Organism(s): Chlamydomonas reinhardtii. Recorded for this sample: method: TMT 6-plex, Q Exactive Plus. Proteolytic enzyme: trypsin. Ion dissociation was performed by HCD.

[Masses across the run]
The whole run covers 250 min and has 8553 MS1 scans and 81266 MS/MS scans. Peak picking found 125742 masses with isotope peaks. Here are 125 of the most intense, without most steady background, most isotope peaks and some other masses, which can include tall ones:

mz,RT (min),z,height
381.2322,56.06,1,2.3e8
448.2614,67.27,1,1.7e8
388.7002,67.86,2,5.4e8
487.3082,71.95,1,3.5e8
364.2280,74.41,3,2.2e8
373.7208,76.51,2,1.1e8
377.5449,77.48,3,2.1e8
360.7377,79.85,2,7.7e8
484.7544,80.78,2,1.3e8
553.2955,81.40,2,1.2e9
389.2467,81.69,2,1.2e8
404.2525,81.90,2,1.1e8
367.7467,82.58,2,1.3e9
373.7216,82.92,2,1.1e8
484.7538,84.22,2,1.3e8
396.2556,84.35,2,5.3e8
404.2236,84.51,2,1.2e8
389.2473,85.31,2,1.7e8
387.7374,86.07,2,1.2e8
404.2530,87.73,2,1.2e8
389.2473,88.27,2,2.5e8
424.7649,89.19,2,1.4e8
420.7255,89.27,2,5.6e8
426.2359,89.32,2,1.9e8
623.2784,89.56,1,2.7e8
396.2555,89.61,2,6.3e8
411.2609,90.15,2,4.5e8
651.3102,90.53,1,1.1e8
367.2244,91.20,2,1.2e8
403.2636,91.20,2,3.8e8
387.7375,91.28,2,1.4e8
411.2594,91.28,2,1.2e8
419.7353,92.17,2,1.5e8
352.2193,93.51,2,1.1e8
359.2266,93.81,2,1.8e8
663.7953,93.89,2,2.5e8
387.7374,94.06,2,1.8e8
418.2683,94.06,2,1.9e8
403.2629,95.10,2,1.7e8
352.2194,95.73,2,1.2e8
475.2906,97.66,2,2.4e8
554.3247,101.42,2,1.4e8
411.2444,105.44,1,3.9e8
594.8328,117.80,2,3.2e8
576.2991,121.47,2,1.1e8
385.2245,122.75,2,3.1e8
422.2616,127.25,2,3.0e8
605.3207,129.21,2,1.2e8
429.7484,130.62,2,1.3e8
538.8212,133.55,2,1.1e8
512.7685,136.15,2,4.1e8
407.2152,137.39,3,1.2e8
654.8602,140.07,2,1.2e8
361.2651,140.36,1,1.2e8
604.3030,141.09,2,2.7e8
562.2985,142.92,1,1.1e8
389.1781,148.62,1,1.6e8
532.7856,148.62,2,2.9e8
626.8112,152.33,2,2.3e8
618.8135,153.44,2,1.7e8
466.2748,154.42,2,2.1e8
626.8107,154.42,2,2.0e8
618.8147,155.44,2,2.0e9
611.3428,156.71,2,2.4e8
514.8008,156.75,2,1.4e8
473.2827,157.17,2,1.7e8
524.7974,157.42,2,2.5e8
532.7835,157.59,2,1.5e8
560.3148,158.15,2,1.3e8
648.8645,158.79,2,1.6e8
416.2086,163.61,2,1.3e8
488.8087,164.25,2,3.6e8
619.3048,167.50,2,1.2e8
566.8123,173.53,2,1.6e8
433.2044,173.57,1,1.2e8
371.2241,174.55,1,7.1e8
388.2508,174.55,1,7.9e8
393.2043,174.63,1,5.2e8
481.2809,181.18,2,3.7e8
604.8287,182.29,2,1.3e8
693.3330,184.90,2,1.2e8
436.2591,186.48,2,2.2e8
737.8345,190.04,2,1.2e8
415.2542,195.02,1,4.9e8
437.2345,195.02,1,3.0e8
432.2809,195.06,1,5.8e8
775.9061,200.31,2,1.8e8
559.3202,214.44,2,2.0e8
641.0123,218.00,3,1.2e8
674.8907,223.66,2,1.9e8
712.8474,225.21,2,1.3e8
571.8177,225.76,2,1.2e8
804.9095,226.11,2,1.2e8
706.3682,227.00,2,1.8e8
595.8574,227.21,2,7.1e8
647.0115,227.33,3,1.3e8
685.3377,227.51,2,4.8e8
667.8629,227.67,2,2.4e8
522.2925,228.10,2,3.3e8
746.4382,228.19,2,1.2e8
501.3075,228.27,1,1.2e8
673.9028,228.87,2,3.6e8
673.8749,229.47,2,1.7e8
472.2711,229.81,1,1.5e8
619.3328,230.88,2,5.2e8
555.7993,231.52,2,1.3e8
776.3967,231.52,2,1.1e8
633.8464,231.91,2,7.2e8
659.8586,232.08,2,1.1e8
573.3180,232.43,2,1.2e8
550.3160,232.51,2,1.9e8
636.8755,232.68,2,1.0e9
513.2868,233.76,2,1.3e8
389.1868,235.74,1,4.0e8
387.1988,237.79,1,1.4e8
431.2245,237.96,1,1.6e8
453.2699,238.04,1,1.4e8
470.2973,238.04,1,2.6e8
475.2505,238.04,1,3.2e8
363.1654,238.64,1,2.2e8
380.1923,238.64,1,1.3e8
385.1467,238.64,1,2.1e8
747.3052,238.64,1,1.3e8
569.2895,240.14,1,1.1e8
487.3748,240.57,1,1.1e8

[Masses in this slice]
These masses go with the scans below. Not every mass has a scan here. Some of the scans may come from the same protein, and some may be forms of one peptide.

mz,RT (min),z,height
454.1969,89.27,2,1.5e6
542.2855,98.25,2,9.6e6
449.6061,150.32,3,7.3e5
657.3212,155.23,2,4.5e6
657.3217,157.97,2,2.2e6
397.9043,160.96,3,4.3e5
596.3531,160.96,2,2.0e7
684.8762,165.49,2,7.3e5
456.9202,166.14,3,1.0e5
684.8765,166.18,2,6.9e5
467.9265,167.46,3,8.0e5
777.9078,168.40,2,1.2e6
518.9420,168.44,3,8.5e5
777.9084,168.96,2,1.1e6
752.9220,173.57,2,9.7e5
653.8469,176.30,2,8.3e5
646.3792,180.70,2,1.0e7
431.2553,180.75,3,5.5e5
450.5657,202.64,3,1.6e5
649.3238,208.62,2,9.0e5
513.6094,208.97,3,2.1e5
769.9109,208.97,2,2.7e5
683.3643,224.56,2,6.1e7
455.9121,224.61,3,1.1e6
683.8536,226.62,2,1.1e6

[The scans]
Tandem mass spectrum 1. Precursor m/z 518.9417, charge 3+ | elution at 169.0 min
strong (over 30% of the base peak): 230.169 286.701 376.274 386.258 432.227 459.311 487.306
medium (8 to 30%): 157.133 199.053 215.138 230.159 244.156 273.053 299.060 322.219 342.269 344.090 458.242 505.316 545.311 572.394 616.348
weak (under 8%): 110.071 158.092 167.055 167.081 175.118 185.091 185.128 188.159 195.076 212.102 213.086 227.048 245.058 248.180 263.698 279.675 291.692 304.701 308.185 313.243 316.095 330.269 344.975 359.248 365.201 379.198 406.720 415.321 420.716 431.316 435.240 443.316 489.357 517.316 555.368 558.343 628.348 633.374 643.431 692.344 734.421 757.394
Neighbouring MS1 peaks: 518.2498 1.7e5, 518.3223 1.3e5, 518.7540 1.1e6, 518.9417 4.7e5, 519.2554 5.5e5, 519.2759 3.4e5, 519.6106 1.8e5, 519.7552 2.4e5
Identified fragments: 376.274 [y1 +K[+229.1629]], 505.316 [y2 +E], 633.374 [y3 +Q], 734.421 [y4 +T], 432.227 [b2 +[+229.1629]-SD], 545.311 [b3 +L], 692.344 [b4 +M[+15.9949]], 359.248 [y1-17], 487.306 [y2-18], 244.156 [y2-18^2], 616.348 [y3-17], 308.185 [y3-18^2], 628.348 [b4-64], 757.394 [b5-64], 517.316 [a3], 230.169 [intact tag]
Potential peptides: {"[+229.1629]-SDLM[+15.9949]ETQEK[+229.1629]": "99%"}
Protein: Cilia- and flagella-associated protein 58 (CFAP58, A8HUA1)

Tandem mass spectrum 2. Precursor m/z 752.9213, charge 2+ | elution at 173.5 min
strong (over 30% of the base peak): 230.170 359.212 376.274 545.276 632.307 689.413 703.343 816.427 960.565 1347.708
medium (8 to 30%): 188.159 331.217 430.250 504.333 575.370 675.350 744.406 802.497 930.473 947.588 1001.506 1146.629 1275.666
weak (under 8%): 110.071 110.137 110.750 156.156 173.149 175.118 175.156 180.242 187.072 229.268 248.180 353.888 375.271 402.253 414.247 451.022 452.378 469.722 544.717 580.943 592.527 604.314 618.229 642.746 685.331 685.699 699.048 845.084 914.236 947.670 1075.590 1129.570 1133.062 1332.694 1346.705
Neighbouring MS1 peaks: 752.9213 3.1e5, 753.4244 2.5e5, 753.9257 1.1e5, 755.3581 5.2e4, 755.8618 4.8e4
Identified fragments: 376.274 [y1 +K[+229.1629]], 504.333 [y2 +Q], 575.370 [y3 +A], 689.413 [y4 +N], 802.497 [y5 +I], 960.565 [y7 +SA], 1075.590 [y8 +D], 1146.629 [y9 +A], 359.212 [b1 +[+229.1629]-E], 430.250 [b2 +A], 545.276 [b3 +D], 632.307 [b4 +S], 703.343 [b5 +A], 816.427 [b6 +I], 930.473 [b7 +N], 1001.506 [b8 +A], 1129.570 [b9 +Q], 685.331 [b5-18], 331.217 [a1], 402.253 [a2], 604.314 [a4], 675.350 [a5], 744.406 [prec-17^2], 187.072 [internal-AD], 230.170 [intact tag]
Potential peptides: {"[+229.1629]-EADSAINAQK[+229.1629]": "99%"}
Protein: Cilia- and flagella-associated protein 58 (CFAP58, A8HUA1)

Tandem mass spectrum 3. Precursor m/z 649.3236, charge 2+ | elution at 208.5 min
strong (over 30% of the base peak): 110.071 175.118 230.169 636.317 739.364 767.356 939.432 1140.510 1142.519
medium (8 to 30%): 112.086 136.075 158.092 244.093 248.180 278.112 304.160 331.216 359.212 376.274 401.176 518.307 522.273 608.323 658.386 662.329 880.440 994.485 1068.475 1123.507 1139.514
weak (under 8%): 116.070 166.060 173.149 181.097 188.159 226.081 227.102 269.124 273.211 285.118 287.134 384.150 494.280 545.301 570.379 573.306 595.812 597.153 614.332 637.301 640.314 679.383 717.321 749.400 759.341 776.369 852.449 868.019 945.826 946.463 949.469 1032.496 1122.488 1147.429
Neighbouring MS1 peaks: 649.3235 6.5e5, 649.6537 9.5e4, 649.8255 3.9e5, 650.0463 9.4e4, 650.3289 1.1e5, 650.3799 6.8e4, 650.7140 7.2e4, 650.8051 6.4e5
Identified fragments: 175.118 [y1 +R], 304.160 [y2 +E], 662.329 [y5 +MLN], 776.369 [y6 +N], 939.432 [y7 +Y], 359.212 [b1 +[+229.1629]-E], 522.273 [b2 +Y], 636.317 [b3 +N], 767.356 [b4 +M], 880.440 [b5 +L], 994.485 [b6 +N], 158.092 [y1-17], 287.134 [y2-17], 401.176 [y3-17], 759.341 [y6-17], 331.216 [a1], 494.280 [a2], 608.323 [a3], 739.364 [a4], 852.449 [a5], 640.314 [prec-18^2], 226.081 [internal-NE-18], 244.093 [internal-NE], 278.112 [internal-YN], 112.086 [imm. R-17], 136.075 [imm. Y], 230.169 [intact tag]
Potential peptides: {"[+229.1629]-EYNMLNER": "99%"}
Protein: Cilia- and flagella-associated protein 58 (CFAP58, A8HUA1)

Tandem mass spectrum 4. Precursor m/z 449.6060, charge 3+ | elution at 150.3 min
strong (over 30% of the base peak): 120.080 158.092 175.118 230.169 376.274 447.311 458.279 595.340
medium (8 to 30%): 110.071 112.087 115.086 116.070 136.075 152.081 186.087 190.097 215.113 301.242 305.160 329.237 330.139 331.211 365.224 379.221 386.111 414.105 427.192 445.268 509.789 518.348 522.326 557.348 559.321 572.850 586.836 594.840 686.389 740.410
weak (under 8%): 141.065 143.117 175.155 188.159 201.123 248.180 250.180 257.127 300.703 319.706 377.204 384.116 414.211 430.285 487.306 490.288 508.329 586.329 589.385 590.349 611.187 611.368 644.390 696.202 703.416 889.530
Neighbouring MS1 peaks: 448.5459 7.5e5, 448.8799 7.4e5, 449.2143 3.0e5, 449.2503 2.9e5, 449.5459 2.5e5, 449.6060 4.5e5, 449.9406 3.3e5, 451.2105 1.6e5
Identified fragments: 175.118 [y1 +R], 331.211 [y3^2 +K[+229.1629]E], 889.530 [y5 +VE], 445.268 [y5^2], 509.789 [y6^2 +E], 329.237 [b1 +[+229.1629]-V], 458.279 [b2 +E], 557.348 [b3 +V], 686.389 [b4 +E], 522.326 [b5^2 +K[+229.1629]], 158.092 [y1-17], 644.390 [y3-17], 301.242 [a1], 430.285 [a2], 112.087 [imm. R-17], 230.169 [intact tag]
Potential peptides: {"[+229.1629]-VEVEK[+229.1629]ER": "99%"}
Protein: Cilia- and flagella-associated protein 58 (CFAP58, A8HUA1)

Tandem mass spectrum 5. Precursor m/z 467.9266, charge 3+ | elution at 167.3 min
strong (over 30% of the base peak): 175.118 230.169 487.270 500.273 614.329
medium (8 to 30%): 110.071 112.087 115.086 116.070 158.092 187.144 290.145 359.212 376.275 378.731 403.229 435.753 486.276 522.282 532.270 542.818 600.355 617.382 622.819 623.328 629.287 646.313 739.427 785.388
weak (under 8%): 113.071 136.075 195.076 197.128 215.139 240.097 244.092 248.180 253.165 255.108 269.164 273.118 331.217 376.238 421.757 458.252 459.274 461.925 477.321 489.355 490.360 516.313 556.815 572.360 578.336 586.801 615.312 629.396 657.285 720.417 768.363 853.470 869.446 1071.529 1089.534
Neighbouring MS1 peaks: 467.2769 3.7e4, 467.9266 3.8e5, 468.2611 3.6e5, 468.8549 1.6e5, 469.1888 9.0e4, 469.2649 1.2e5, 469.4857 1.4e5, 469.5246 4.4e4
Identified fragments: 175.118 [y1 +R], 290.145 [y2 +D], 403.229 [y3 +L], 532.270 [y4 +E], 646.313 [y5 +N], 458.252 [y7^2 +LR], 522.282 [y8^2 +Q], 359.212 [b1 +[+229.1629]-E], 487.270 [b2 +Q], 600.355 [b3 +L], 378.731 [b4^2 +R], 435.753 [b5^2 +N], 500.273 [b6^2 +E], 556.815 [b7^2 +L], 614.329 [b8^2 +D], 158.092 [y1-17], 273.118 [y2-17], 629.287 [y5-17], 785.388 [y6-17], 739.427 [b4-17], 853.470 [b5-17], 331.217 [a1], 459.274 [a2], 572.360 [a3], 461.925 [prec-18^3], 244.092 [internal-NE], 112.087 [imm. R-17], 230.169 [intact tag]
Potential peptides: {"[+229.1629]-EQLRNELDR": "99%"}
Protein: Cilia- and flagella-associated protein 58 (CFAP58, A8HUA1)

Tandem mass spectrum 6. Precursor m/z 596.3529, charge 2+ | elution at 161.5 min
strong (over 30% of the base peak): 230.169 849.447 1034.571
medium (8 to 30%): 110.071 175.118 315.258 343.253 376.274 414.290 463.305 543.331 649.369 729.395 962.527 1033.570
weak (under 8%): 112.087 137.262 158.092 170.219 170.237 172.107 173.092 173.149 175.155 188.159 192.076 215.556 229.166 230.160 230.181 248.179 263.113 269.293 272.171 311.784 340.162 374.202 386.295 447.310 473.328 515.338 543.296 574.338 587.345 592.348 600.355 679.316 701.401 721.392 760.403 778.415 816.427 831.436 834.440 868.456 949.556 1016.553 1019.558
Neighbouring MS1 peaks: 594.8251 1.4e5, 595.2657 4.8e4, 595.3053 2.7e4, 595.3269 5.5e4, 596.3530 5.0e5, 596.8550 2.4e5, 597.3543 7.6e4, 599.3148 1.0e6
Identified fragments: 376.274 [y1 +K[+229.1629]], 463.305 [y2 +S], 592.348 [y3 +E], 649.369 [y4 +G], 778.415 [y5 +E], 849.447 [y6 +A], 343.253 [b1 +[+229.1629]-I], 414.290 [b2 +A], 543.331 [b3 +E], 600.355 [b4 +G], 729.395 [b5 +E], 816.427 [b6 +S], 574.338 [y3-18], 760.403 [y5-18], 831.436 [y6-18], 315.258 [a1], 386.295 [a2], 515.338 [a3], 701.401 [a5], 587.345 [prec-18^2], 230.169 [intact tag]
Potential peptides: {"[+229.1629]-IAEGESK[+229.1629]": "99%"}
Protein: Cilia- and flagella-associated protein 58 (CFAP58, A8HUA1)

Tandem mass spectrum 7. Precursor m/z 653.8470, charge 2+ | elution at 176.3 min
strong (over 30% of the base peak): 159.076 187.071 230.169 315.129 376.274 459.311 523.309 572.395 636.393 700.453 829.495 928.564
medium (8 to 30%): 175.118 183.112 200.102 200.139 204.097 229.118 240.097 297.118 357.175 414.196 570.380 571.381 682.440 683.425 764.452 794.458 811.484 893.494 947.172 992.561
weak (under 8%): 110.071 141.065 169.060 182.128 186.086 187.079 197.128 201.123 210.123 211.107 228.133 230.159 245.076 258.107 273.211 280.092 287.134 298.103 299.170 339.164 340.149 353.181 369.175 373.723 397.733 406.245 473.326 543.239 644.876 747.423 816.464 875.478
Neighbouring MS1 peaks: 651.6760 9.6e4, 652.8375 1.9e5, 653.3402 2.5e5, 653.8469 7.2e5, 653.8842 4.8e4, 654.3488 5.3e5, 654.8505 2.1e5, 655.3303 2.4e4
Identified fragments: 376.274 [y1 +K[+229.1629]], 523.309 [y2 +M[+15.9949]], 636.393 [y3 +L], 764.452 [y4 +Q], 893.494 [y5 +E], 992.561 [y6 +V], 187.071 [b2 +DA], 315.129 [b3 +Q], 414.196 [b4 +V], 543.239 [b5 +E], 459.311 [y2-64], 572.395 [y3-64], 700.453 [y4-64], 747.423 [y4-17], 829.495 [y5-64], 875.478 [y5-18], 928.564 [y6-64], 169.060 [b2-18], 297.118 [b3-18], 298.103 [b3-17], 159.076 [a2], 287.134 [a3], 200.102 [internal-AQ], 200.139 [internal-QV-28], 201.123 [internal-VE-28], 211.107 [internal-VE-18], 228.133 [internal-QV], 229.118 [internal-VE], 240.097 [internal-EQ-18], 258.107 [internal-EQ], 299.170 [internal-AQV], 339.164 [internal-QVE-18], 357.175 [internal-QVE], 230.169 [intact tag]
Potential peptides: {"DAQVEQLM[+15.9949]K[+229.1629]": "99%"}
Protein: Cilia- and flagella-associated protein 58 (CFAP58, A8HUA1)

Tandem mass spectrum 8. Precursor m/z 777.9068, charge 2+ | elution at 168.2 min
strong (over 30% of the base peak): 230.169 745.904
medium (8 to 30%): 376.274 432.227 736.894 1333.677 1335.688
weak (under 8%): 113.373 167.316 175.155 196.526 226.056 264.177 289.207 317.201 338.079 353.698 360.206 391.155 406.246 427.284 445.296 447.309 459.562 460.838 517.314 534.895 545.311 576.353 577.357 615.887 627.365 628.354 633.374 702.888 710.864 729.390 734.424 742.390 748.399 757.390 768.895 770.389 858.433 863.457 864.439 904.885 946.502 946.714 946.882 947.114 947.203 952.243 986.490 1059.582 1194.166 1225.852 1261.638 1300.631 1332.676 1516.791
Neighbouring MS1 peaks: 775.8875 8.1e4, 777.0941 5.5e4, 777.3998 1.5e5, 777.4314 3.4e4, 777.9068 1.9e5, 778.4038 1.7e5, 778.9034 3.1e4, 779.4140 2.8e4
The same neutral mass as scan 1, in a different charge state. The peaks in common include that scan's b2, b3, y1, y3 and y4.
Identified fragments: 376.274 [y1 +K[+229.1629]], 633.374 [y3 +QE], 734.424 [y4 +T], 863.457 [y5 +E], 317.201 [b1 +[+229.1629]-S], 432.227 [b2 +D], 545.311 [b3 +L], 946.502 [y6-64], 1059.582 [y7-64], 757.390 [b5-64], 858.433 [b6-64], 986.490 [b7-64], 289.207 [a1], 517.314 [a3], 745.904 [prec-64^2], 768.895 [prec-18^2], 230.169 [intact tag]
Potential peptides: {"[+229.1629]-SDLM[+15.9949]ETQEK[+229.1629]": "99%"}
Protein: Cilia- and flagella-associated protein 58 (CFAP58, A8HUA1)

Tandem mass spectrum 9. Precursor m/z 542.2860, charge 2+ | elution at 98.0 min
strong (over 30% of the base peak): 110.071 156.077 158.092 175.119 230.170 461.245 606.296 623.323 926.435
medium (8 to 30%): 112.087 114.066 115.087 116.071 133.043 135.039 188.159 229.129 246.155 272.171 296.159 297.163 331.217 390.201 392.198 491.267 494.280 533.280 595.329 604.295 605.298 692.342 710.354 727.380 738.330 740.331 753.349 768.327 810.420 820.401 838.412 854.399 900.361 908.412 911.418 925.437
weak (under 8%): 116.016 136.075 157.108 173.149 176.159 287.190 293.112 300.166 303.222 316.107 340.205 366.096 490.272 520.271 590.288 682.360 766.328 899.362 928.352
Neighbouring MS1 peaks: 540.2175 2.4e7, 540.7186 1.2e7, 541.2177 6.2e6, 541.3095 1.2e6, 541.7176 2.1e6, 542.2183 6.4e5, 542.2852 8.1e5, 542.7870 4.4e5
Identified fragments: 175.119 [y1 +R], 246.155 [y2 +A], 461.245 [y4 +SQ], 590.288 [y5 +E], 753.349 [y6 +Y], 331.217 [b1 +[+229.1629]-T], 494.280 [b2 +Y], 623.323 [b3 +E], 710.354 [b4 +S], 838.412 [b5 +Q], 157.108 [y1-18], 158.092 [y1-17], 229.129 [y2-17], 692.342 [b4-18], 820.401 [b5-18], 303.222 [a1], 595.329 [a3], 682.360 [a4], 810.420 [a5], 533.280 [prec-18^2], 112.087 [imm. R-17], 136.075 [imm. Y], 230.170 [intact tag]
Potential peptides: {"[+229.1629]-TYESQAR": "99%"}
Protein: Cilia- and flagella-associated protein 58 (CFAP58, A8HUA1)

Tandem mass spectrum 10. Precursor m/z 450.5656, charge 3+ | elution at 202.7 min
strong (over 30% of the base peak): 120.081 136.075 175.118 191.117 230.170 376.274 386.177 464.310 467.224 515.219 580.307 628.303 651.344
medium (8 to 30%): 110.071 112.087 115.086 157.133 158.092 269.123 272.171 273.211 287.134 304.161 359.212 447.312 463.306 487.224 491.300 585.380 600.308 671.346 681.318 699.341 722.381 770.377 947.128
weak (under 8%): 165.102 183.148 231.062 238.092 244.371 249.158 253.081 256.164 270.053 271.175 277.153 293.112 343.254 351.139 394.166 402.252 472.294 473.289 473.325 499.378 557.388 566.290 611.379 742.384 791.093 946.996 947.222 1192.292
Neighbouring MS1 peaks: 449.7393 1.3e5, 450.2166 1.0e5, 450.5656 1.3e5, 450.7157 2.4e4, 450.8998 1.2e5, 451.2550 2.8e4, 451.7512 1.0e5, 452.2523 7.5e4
Identified fragments: 175.118 [y1 +R], 304.161 [y2 +E], 467.224 [y3 +Y], 580.307 [y4 +L], 651.344 [y5 +A], 722.381 [y6 +A], 386.177 [b3 +RND], 515.219 [b4 +E], 628.303 [b5 +L], 699.341 [b6 +A], 770.377 [b7 +A], 158.092 [y1-17], 287.134 [y2-17], 487.224 [a4], 600.308 [a5], 671.346 [a6], 742.384 [a7], 249.158 [internal-LY-28], 256.164 [internal-LAA], 277.153 [internal-LY], 293.112 [internal-YE], 112.087 [imm. R-17], 136.075 [imm. Y]
Potential peptides: {"RNDELAALYER": "99%"}
Protein: Cilia- and flagella-associated protein 58 (CFAP58, A8HUA1)

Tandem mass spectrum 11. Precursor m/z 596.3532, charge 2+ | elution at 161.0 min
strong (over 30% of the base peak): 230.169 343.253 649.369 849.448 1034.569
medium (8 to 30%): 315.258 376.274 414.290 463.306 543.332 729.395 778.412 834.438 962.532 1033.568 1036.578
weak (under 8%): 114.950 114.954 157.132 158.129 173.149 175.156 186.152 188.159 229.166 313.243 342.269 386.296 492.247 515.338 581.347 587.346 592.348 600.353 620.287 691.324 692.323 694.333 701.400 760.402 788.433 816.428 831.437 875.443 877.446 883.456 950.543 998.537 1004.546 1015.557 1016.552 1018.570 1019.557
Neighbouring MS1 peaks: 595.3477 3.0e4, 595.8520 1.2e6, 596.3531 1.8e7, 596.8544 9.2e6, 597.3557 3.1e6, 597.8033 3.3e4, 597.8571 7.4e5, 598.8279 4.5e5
The same precursor as scan 6. The peaks in common include scan 6's b5, b6, y1, y2, y3, y4, y5 and y6.
Identified fragments: 376.274 [y1 +K[+229.1629]], 463.306 [y2 +S], 592.348 [y3 +E], 649.369 [y4 +G], 778.412 [y5 +E], 849.448 [y6 +A], 343.253 [b1 +[+229.1629]-I], 414.290 [b2 +A], 543.332 [b3 +E], 600.353 [b4 +G], 729.395 [b5 +E], 816.428 [b6 +S], 760.402 [y5-18], 831.437 [y6-18], 315.258 [a1], 386.296 [a2], 515.338 [a3], 701.400 [a5], 788.433 [a6], 587.346 [prec-18^2], 230.169 [intact tag]
Potential peptides: {"[+229.1629]-IAEGESK[+229.1629]": "99%"}
Protein: Cilia- and flagella-associated protein 58 (CFAP58, A8HUA1)

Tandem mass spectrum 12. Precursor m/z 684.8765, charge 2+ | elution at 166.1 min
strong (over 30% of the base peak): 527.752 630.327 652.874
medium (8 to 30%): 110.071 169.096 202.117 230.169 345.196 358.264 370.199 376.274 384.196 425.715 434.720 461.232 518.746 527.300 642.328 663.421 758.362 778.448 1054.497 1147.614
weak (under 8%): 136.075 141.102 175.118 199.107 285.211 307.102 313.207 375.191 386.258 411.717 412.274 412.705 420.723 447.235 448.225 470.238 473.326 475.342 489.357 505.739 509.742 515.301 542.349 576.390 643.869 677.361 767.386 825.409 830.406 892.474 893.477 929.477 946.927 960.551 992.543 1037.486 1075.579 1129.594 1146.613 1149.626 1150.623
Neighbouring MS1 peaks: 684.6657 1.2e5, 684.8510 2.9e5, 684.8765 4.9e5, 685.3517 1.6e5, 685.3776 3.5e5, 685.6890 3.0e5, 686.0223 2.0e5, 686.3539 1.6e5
Identified fragments: 376.274 [y1 +K[+229.1629]], 475.342 [y2 +V], 576.390 [y3 +T], 663.421 [y4 +S], 778.448 [y5 +D], 893.477 [y6 +D], 992.543 [y7 +V], 358.264 [y1-18], 412.274 [b2-64], 527.300 [b3-64], 642.328 [b4-64], 830.406 [b6-64], 929.477 [b7-64], 652.874 [prec-64^2], 230.169 [intact tag]
Potential peptides: {"[+229.1629]-M[+15.9949]VDDSTVK[+229.1629]": "90%"}
Protein: Cilia- and flagella-associated protein 58 (CFAP58, A8HUA1)

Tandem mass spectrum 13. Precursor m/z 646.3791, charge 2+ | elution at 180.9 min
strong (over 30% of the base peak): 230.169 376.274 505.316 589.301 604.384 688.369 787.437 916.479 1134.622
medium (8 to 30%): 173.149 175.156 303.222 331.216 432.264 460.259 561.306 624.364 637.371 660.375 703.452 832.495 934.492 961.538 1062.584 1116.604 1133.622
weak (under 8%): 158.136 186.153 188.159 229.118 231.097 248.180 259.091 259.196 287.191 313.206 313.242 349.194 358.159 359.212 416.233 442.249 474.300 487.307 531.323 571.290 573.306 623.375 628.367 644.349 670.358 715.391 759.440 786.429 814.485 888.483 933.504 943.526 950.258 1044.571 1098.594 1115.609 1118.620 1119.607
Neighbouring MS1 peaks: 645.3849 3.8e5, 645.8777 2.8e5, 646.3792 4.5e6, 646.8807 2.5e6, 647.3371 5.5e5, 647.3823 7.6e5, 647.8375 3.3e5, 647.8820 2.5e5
Identified fragments: 376.274 [y1 +K[+229.1629]], 505.316 [y2 +E], 604.384 [y3 +V], 703.452 [y4 +V], 832.495 [y5 +E], 961.538 [y6 +E], 331.216 [b1 +[+229.1629]-T], 460.259 [b2 +E], 589.301 [b3 +E], 688.369 [b4 +V], 787.437 [b5 +V], 916.479 [b6 +E], 487.307 [y2-18], 814.485 [y5-18], 943.526 [y6-18], 442.249 [b2-18], 571.290 [b3-18], 670.358 [b4-18], 303.222 [a1], 432.264 [a2], 561.306 [a3], 660.375 [a4], 759.440 [a5], 888.483 [a6], 637.371 [prec-18^2], 229.118 [internal-EV], 231.097 [internal-EE-28], 259.091 [internal-EE], 358.159 [internal-EEV], 230.169 [intact tag]
Potential peptides: {"[+229.1629]-TEEVVEK[+229.1629]": "99%"}
Protein: Cilia- and flagella-associated protein 58 (CFAP58, A8HUA1)

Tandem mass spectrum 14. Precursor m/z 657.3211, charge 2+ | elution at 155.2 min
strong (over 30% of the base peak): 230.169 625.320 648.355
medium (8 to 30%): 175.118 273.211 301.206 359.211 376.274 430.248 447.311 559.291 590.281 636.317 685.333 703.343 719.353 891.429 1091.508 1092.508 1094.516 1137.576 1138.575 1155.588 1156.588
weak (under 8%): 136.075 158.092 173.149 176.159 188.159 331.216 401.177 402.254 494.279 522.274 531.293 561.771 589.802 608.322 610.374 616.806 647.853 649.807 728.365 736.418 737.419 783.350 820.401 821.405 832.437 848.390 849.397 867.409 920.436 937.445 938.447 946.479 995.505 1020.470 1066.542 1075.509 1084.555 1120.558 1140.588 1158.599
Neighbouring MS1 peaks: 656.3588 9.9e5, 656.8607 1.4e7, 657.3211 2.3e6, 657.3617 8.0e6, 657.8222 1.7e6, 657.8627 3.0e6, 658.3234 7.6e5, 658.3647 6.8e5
Against scan 3, the neutral mass is about 15.99 Da heavier. Recurring here: that scan's b1, b2, b3 and y1. Moved by the same mass: scan 3's b4 to 783.350.
Identified fragments: 175.118 [y1 +R], 359.211 [b1 +[+229.1629]-E], 522.274 [b2 +Y], 636.317 [b3 +N], 783.350 [b4 +M[+15.9949]], 158.092 [y1-17], 401.177 [y3-17], 728.365 [y6-64], 891.429 [y7-64], 719.353 [b4-64], 832.437 [b5-64], 946.479 [b6-64], 331.216 [a1], 494.279 [a2], 608.322 [a3], 625.320 [prec-64^2], 136.075 [imm. Y], 230.169 [intact tag]
Potential peptides: {"[+229.1629]-EYNM[+15.9949]LNER": "90%"}
Protein: Cilia- and flagella-associated protein 58 (CFAP58, A8HUA1)

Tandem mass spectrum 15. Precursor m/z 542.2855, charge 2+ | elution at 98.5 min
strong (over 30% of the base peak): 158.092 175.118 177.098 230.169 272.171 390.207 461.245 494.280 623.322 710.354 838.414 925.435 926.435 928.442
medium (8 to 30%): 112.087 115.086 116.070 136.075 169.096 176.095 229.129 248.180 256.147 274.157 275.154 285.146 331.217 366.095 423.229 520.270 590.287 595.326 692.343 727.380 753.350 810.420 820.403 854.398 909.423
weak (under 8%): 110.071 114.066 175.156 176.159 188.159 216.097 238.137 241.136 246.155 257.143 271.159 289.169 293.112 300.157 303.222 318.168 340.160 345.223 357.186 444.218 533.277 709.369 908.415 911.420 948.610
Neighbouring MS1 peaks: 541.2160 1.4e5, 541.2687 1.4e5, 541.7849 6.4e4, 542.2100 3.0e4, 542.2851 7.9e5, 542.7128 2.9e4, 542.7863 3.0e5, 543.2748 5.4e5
The same precursor as scan 9. The peaks in common include that scan's b3, b4, b5, y1, y2, y4, y5 and y6.
Identified fragments: 175.118 [y1 +R], 246.155 [y2 +A], 461.245 [y4 +SQ], 590.287 [y5 +E], 753.350 [y6 +Y], 331.217 [b1 +[+229.1629]-T], 494.280 [b2 +Y], 623.322 [b3 +E], 710.354 [b4 +S], 838.414 [b5 +Q], 158.092 [y1-17], 229.129 [y2-17], 357.186 [y3-17], 444.218 [y4-17], 692.343 [b4-18], 820.403 [b5-18], 303.222 [a1], 595.326 [a3], 810.420 [a5], 533.277 [prec-18^2], 216.097 [internal-SQ], 293.112 [internal-YE], 112.087 [imm. R-17], 136.075 [imm. Y], 230.169 [intact tag]
Potential peptides: {"[+229.1629]-TYESQAR": "99%"}
Protein: Cilia- and flagella-associated protein 58 (CFAP58, A8HUA1)

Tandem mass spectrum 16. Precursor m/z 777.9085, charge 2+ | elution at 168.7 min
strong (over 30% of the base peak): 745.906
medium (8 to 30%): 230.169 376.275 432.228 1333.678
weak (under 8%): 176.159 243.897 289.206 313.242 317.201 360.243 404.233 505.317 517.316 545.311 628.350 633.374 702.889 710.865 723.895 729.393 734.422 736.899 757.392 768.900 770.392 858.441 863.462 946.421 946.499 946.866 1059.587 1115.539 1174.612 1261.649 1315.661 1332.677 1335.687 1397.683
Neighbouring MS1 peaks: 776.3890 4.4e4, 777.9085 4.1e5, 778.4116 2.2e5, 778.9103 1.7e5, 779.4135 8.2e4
Same neutral mass as scan 1, at another charge and at about the same time. Shared peaks include scan 1's b2, b3, y1, y2, y3 and y4.
Identified fragments: 376.275 [y1 +K[+229.1629]], 505.317 [y2 +E], 633.374 [y3 +Q], 734.422 [y4 +T], 863.462 [y5 +E], 317.201 [b1 +[+229.1629]-S], 432.228 [b2 +D], 545.311 [b3 +L], 946.499 [y6-64], 1059.587 [y7-64], 1174.612 [y8-64], 628.350 [b4-64], 757.392 [b5-64], 858.441 [b6-64], 1115.539 [b8-64], 289.206 [a1], 404.233 [a2], 517.316 [a3], 745.906 [prec-64^2], 768.900 [prec-18^2], 230.169 [intact tag]
Potential peptides: {"[+229.1629]-SDLM[+15.9949]ETQEK[+229.1629]": "99%"}
Protein: Cilia- and flagella-associated protein 58 (CFAP58, A8HUA1)

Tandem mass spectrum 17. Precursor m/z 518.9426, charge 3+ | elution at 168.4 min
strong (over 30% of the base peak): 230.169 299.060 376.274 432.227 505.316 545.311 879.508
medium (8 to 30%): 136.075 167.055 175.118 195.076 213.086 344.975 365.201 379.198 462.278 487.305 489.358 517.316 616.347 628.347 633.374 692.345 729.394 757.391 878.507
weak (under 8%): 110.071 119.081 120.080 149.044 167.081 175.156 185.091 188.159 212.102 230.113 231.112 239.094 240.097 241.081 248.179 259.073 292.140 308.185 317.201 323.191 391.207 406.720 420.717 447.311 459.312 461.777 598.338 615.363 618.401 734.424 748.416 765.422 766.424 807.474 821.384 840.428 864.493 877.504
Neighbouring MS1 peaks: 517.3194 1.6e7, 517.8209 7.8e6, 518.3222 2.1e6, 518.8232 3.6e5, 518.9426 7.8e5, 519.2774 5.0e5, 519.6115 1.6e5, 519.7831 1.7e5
Same precursor as scan 1. The peaks in common include scan 1's b2, b3, b4, y1, y2, y3 and y4.
Identified fragments: 376.274 [y1 +K[+229.1629]], 505.316 [y2 +E], 633.374 [y3 +Q], 734.424 [y4 +T], 317.201 [b1 +[+229.1629]-S], 432.227 [b2 +D], 545.311 [b3 +L], 692.345 [b4 +M[+15.9949]], 821.384 [b5 +E], 487.305 [y2-18], 615.363 [y3-18], 616.347 [y3-17], 308.185 [y3-18^2], 628.347 [b4-64], 757.391 [b5-64], 517.316 [a3], 212.102 [internal-TQ-18], 230.113 [internal-TQ], 230.169 [intact tag]
Potential peptides: {"[+229.1629]-SDLM[+15.9949]ETQEK[+229.1629]": "99%"}
Protein: Cilia- and flagella-associated protein 58 (CFAP58, A8HUA1)

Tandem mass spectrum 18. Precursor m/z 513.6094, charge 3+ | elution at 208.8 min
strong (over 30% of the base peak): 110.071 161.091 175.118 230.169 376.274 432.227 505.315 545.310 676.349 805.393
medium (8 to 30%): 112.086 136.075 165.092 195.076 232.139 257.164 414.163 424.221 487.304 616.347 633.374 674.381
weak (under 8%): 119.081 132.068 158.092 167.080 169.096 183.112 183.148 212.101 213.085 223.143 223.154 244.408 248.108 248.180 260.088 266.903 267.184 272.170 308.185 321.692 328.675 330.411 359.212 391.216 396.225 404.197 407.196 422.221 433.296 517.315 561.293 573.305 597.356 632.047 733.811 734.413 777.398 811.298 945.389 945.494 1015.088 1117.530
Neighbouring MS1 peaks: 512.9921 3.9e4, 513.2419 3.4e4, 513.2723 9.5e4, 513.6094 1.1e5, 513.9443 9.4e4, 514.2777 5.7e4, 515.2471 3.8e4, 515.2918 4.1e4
Relative to scan 8, the neutral mass is about 15.99 Da lighter. Shared peaks include scan 8's b2, b3, y1 and y3.
Identified fragments: 376.274 [y1 +K[+229.1629]], 505.315 [y2 +E], 633.374 [y3 +Q], 432.227 [b2 +[+229.1629]-SD], 545.310 [b3 +L], 676.349 [b4 +M], 805.393 [b5 +E], 487.304 [y2-18], 616.347 [y3-17], 308.185 [y3-18^2], 517.315 [a3], 777.398 [a5], 230.169 [intact tag]
Potential peptides: {"[+229.1629]-SDLMETQEK[+229.1629]": "99%"}
Protein: Cilia- and flagella-associated protein 58 (CFAP58, A8HUA1)

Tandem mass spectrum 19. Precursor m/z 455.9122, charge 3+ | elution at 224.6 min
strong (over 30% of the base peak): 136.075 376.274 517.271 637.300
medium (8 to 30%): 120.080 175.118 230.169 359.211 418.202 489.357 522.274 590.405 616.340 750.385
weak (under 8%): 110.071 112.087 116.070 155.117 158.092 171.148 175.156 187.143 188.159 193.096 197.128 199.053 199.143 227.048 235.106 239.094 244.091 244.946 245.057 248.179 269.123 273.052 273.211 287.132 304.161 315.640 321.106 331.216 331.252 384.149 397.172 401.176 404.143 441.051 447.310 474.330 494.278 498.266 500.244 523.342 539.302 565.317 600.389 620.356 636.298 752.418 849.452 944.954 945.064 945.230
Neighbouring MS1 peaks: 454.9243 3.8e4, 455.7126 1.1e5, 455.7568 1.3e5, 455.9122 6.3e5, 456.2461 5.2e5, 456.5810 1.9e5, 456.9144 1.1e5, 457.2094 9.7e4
Identified fragments: 175.118 [y1 +R], 304.161 [y2 +E], 418.202 [y3 +N], 517.271 [y4 +V], 616.340 [y5 +V], 359.211 [b1 +[+229.1629]-E], 522.274 [b2 +Y], 637.300 [b3 +D], 750.385 [b4 +I], 849.452 [b5 +V], 158.092 [y1-17], 287.132 [y2-17], 401.176 [y3-17], 500.244 [y4-17], 331.216 [a1], 494.278 [a2], 171.148 [internal-VV-28], 199.143 [internal-VV], 244.091 [internal-NE], 112.087 [imm. R-17], 136.075 [imm. Y], 230.169 [intact tag]
Potential peptides: {"[+229.1629]-EYDIVVNER": "99%"}
Protein: Cilia- and flagella-associated protein 58 (CFAP58, A8HUA1)

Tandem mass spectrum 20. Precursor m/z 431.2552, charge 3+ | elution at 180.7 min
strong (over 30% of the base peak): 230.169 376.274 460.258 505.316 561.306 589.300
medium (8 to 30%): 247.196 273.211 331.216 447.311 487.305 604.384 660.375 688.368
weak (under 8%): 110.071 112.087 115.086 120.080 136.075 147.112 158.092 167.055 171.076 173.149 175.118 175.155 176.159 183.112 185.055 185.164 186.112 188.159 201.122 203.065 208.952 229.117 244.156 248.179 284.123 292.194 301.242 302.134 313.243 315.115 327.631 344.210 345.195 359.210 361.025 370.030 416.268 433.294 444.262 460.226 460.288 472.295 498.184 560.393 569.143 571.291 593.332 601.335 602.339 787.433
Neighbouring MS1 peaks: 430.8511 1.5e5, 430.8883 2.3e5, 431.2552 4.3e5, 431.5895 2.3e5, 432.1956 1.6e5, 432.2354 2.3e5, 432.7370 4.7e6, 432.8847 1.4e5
Same neutral mass as scan 13, at another charge and at about the same time. Recurring here: that scan's b1, b2, b3, b4, b5, y1, y2 and y3.
Identified fragments: 376.274 [y1 +K[+229.1629]], 505.316 [y2 +E], 604.384 [y3 +V], 331.216 [b1 +[+229.1629]-T], 460.258 [b2 +E], 589.300 [b3 +E], 688.368 [b4 +V], 787.433 [b5 +V], 487.305 [y2-18], 244.156 [y2-18^2], 571.291 [b3-18], 561.306 [a3], 660.375 [a4], 201.122 [internal-EV-28], 229.117 [internal-EV], 230.169 [intact tag]
Potential peptides: {"[+229.1629]-TEEVVEK[+229.1629]": "95%"}
Protein: Cilia- and flagella-associated protein 58 (CFAP58, A8HUA1)

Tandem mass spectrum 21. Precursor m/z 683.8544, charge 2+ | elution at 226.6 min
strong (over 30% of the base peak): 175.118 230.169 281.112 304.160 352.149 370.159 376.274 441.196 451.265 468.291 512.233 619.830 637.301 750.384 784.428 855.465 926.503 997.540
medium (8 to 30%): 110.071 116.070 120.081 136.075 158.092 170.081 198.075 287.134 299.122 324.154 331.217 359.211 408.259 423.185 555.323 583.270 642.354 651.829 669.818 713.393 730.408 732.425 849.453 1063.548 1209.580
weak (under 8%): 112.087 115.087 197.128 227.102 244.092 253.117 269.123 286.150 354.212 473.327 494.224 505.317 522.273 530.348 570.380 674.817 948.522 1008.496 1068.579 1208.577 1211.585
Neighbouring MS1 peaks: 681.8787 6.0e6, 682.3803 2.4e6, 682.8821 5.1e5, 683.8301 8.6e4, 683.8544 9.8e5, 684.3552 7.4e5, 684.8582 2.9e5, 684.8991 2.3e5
Compared with scan 19, the neutral mass is about 0.98 Da heavier. Recurring here: that scan's b1, b2, b3, b4, b5, y1 and y2.
Identified fragments: 175.118 [y1 +R], 304.160 [y2 +E], 730.408 [y6], 1008.496 [y8 +YD], 359.211 [b1 +[+229.1629]-E], 522.273 [b2 +Y], 637.301 [b3 +D], 750.384 [b4 +I], 849.453 [b5 +V], 948.522 [b6 +V], 1063.548 [b7 +N[+0.9840]], 158.092 [y1-17], 286.150 [y2-18], 287.134 [y2-17], 331.217 [a1], 112.087 [imm. R-17], 136.075 [imm. Y], 230.169 [intact tag]
Potential peptides: {"[+229.1629]-EYDIVVN[+0.9840]ER": "99%"}
Protein: Cilia- and flagella-associated protein 58 (CFAP58, A8HUA1)

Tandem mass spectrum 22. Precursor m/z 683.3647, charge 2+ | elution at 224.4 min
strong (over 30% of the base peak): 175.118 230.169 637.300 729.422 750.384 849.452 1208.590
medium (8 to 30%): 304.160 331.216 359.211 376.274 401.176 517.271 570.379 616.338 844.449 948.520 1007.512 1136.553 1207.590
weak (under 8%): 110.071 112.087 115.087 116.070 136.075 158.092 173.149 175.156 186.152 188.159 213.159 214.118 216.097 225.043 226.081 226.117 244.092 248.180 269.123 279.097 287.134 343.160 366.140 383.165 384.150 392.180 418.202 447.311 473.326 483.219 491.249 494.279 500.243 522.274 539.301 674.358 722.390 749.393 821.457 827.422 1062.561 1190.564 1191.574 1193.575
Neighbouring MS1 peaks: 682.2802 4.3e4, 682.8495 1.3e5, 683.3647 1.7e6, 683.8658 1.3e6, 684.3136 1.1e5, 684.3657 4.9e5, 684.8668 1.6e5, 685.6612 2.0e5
The same neutral mass as scan 19, in a different charge state and at about the same time. Shared peaks include that scan's b3, b4, b5, y1, y2, y3, y4 and y5.
Identified fragments: 175.118 [y1 +R], 304.160 [y2 +E], 418.202 [y3 +N], 517.271 [y4 +V], 616.338 [y5 +V], 729.422 [y6 +I], 844.449 [y7 +D], 1007.512 [y8 +Y], 359.211 [b1 +[+229.1629]-E], 522.274 [b2 +Y], 637.300 [b3 +D], 750.384 [b4 +I], 849.452 [b5 +V], 948.520 [b6 +V], 1062.561 [b7 +N], 158.092 [y1-17], 287.134 [y2-17], 401.176 [y3-17], 500.243 [y4-17], 827.422 [y7-17], 331.216 [a1], 494.279 [a2], 722.390 [a4], 821.457 [a5], 674.358 [prec-18^2], 213.159 [internal-IV], 214.118 [internal-VN], 216.097 [internal-NE-28], 226.081 [internal-NE-18], 244.092 [internal-NE], 279.097 [internal-YD], 343.160 [internal-VNE], 392.180 [internal-YDI], 491.249 [internal-YDIV], 112.087 [imm. R-17], 136.075 [imm. Y], 230.169 [intact tag]
Potential peptides: {"[+229.1629]-EYDIVVNER": "99%"}
Protein: Cilia- and flagella-associated protein 58 (CFAP58, A8HUA1)

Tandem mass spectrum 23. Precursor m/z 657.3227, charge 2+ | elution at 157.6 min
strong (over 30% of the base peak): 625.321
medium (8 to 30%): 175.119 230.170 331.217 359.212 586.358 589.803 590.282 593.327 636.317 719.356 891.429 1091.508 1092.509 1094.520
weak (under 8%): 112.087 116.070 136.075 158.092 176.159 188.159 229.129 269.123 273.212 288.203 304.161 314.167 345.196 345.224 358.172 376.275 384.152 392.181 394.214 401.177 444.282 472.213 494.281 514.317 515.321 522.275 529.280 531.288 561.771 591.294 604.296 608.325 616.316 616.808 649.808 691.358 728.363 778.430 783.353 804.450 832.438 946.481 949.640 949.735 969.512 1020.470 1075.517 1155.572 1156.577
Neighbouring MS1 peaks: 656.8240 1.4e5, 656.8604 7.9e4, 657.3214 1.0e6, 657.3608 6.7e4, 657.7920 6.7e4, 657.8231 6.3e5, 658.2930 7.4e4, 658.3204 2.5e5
Same precursor as scan 14, but 2 min later. Shared peaks include that scan's b1, b2, b3, b4 and y1.
Identified fragments: 175.119 [y1 +R], 304.161 [y2 +E], 531.288 [y4 +LN], 359.212 [b1 +[+229.1629]-E], 522.275 [b2 +Y], 636.317 [b3 +N], 783.353 [b4 +M[+15.9949]], 158.092 [y1-17], 401.177 [y3-17], 728.363 [y6-64], 891.429 [y7-64], 719.356 [b4-64], 832.438 [b5-64], 946.481 [b6-64], 1075.517 [b7-64], 331.217 [a1], 494.281 [a2], 608.325 [a3], 625.321 [prec-64^2], 112.087 [imm. R-17], 136.075 [imm. Y], 230.170 [intact tag]
Potential peptides: {"[+229.1629]-EYNM[+15.9949]LNER": "99%"}
Protein: Cilia- and flagella-associated protein 58 (CFAP58, A8HUA1)

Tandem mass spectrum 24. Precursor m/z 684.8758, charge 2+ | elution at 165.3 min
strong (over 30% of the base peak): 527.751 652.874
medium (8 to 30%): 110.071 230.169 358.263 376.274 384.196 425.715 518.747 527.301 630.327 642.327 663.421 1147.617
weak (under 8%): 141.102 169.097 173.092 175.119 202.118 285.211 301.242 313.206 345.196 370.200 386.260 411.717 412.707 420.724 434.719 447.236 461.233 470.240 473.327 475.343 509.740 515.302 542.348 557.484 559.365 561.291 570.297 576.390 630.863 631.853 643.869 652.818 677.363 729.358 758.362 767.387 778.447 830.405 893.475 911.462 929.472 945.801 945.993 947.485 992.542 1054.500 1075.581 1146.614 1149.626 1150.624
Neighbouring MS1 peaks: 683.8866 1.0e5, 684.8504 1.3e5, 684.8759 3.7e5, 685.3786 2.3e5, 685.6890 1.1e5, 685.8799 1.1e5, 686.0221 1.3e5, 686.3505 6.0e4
Same precursor as scan 12. Shared peaks include scan 12's y1, y2, y3, y4, y5, y6 and y7.
Identified fragments: 376.274 [y1 +K[+229.1629]], 475.343 [y2 +V], 576.390 [y3 +T], 663.421 [y4 +S], 778.447 [y5 +D], 893.475 [y6 +D], 447.236 [y6^2], 992.542 [y7 +V], 358.263 [y1-18], 559.365 [y3-17], 527.301 [b3-64], 642.327 [b4-64], 729.358 [b5-64], 830.405 [b6-64], 929.472 [b7-64], 652.874 [prec-64^2], 230.169 [intact tag]
Potential peptides: {"[+229.1629]-M[+15.9949]VDDSTVK[+229.1629]": "90%"}
Protein: Cilia- and flagella-associated protein 58 (CFAP58, A8HUA1)

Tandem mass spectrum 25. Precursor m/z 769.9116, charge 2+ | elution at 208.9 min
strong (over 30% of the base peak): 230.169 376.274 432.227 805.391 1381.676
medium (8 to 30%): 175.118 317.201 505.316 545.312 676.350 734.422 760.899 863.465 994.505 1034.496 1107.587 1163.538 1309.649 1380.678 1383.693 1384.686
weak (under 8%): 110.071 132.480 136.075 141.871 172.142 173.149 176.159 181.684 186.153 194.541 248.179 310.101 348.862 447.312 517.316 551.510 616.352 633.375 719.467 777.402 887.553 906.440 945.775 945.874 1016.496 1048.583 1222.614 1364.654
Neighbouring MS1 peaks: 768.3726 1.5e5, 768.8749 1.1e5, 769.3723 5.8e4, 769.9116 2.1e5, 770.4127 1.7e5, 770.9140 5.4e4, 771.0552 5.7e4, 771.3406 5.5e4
Same neutral mass as scan 18, at another charge and at about the same time. The peaks in common include scan 18's b2, b3, b4, b5, y1, y2 and y3.
Identified fragments: 376.274 [y1 +K[+229.1629]], 505.316 [y2 +E], 633.375 [y3 +Q], 734.422 [y4 +T], 863.465 [y5 +E], 994.505 [y6 +M], 1107.587 [y7 +L], 1222.614 [y8 +D], 317.201 [b1 +[+229.1629]-S], 432.227 [b2 +D], 545.312 [b3 +L], 676.350 [b4 +M], 805.391 [b5 +E], 906.440 [b6 +T], 1034.496 [b7 +Q], 1163.538 [b8 +E], 616.352 [y3-17], 1016.496 [b7-18], 517.316 [a3], 777.402 [a5], 760.899 [prec-18^2], 230.169 [intact tag]
Potential peptides: {"[+229.1629]-SDLMETQEK[+229.1629]": "99%"}
Protein: Cilia- and flagella-associated protein 58 (CFAP58, A8HUA1)

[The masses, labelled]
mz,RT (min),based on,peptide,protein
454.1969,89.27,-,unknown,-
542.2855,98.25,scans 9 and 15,[+229.1629]-TYESQAR,CFAP58
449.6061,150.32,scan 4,[+229.1629]-VEVEK[+229.1629]ER,CFAP58
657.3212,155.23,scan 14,[+229.1629]-EYNM[+15.9949]LNER,CFAP58
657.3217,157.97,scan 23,[+229.1629]-EYNM[+15.9949]LNER,CFAP58
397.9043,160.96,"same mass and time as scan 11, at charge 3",[+229.1629]-IAEGESK[+229.1629],CFAP58
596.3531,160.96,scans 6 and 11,[+229.1629]-IAEGESK[+229.1629],CFAP58
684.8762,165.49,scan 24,[+229.1629]-M[+15.9949]VDDSTVK[+229.1629],CFAP58
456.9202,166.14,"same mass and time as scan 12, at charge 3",[+229.1629]-M[+15.9949]VDDSTVK[+229.1629],CFAP58
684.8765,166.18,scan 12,[+229.1629]-M[+15.9949]VDDSTVK[+229.1629],CFAP58
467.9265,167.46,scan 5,[+229.1629]-EQLRNELDR,CFAP58
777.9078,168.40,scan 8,[+229.1629]-SDLM[+15.9949]ETQEK[+229.1629],CFAP58
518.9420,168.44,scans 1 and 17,[+229.1629]-SDLM[+15.9949]ETQEK[+229.1629],CFAP58
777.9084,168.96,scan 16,[+229.1629]-SDLM[+15.9949]ETQEK[+229.1629],CFAP58
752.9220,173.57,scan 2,[+229.1629]-EADSAINAQK[+229.1629],CFAP58
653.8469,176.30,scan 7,DAQVEQLM[+15.9949]K[+229.1629],CFAP58
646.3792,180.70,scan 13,[+229.1629]-TEEVVEK[+229.1629],CFAP58
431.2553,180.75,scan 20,[+229.1629]-TEEVVEK[+229.1629],CFAP58
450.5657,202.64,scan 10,RNDELAALYER,CFAP58
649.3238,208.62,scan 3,[+229.1629]-EYNMLNER,CFAP58
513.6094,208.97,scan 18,[+229.1629]-SDLMETQEK[+229.1629],CFAP58
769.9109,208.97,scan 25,[+229.1629]-SDLMETQEK[+229.1629],CFAP58
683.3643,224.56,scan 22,[+229.1629]-EYDIVVNER,CFAP58
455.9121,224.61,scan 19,[+229.1629]-EYDIVVNER,CFAP58
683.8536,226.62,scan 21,[+229.1629]-EYDIVVN[+0.9840]ER,CFAP58

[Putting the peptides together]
- Scans 1, 2, 3, 4, 5, 6, 7, 8, 9, 10, 11, 12, 13, 14, 15, 16, 17, 18, 19, 20, 21, 22, 23, 24 and 25: 12 peptides of Cilia- and flagella-associated protein 58 (CFAP58, A8HUA1). These scans cover residues 50-56, 102-109, 160-168, 171-179, 270-277, 342-348, 466-472, 544-552, 559-568, 591-599, 609-619 and 730-736 of its 863 residues.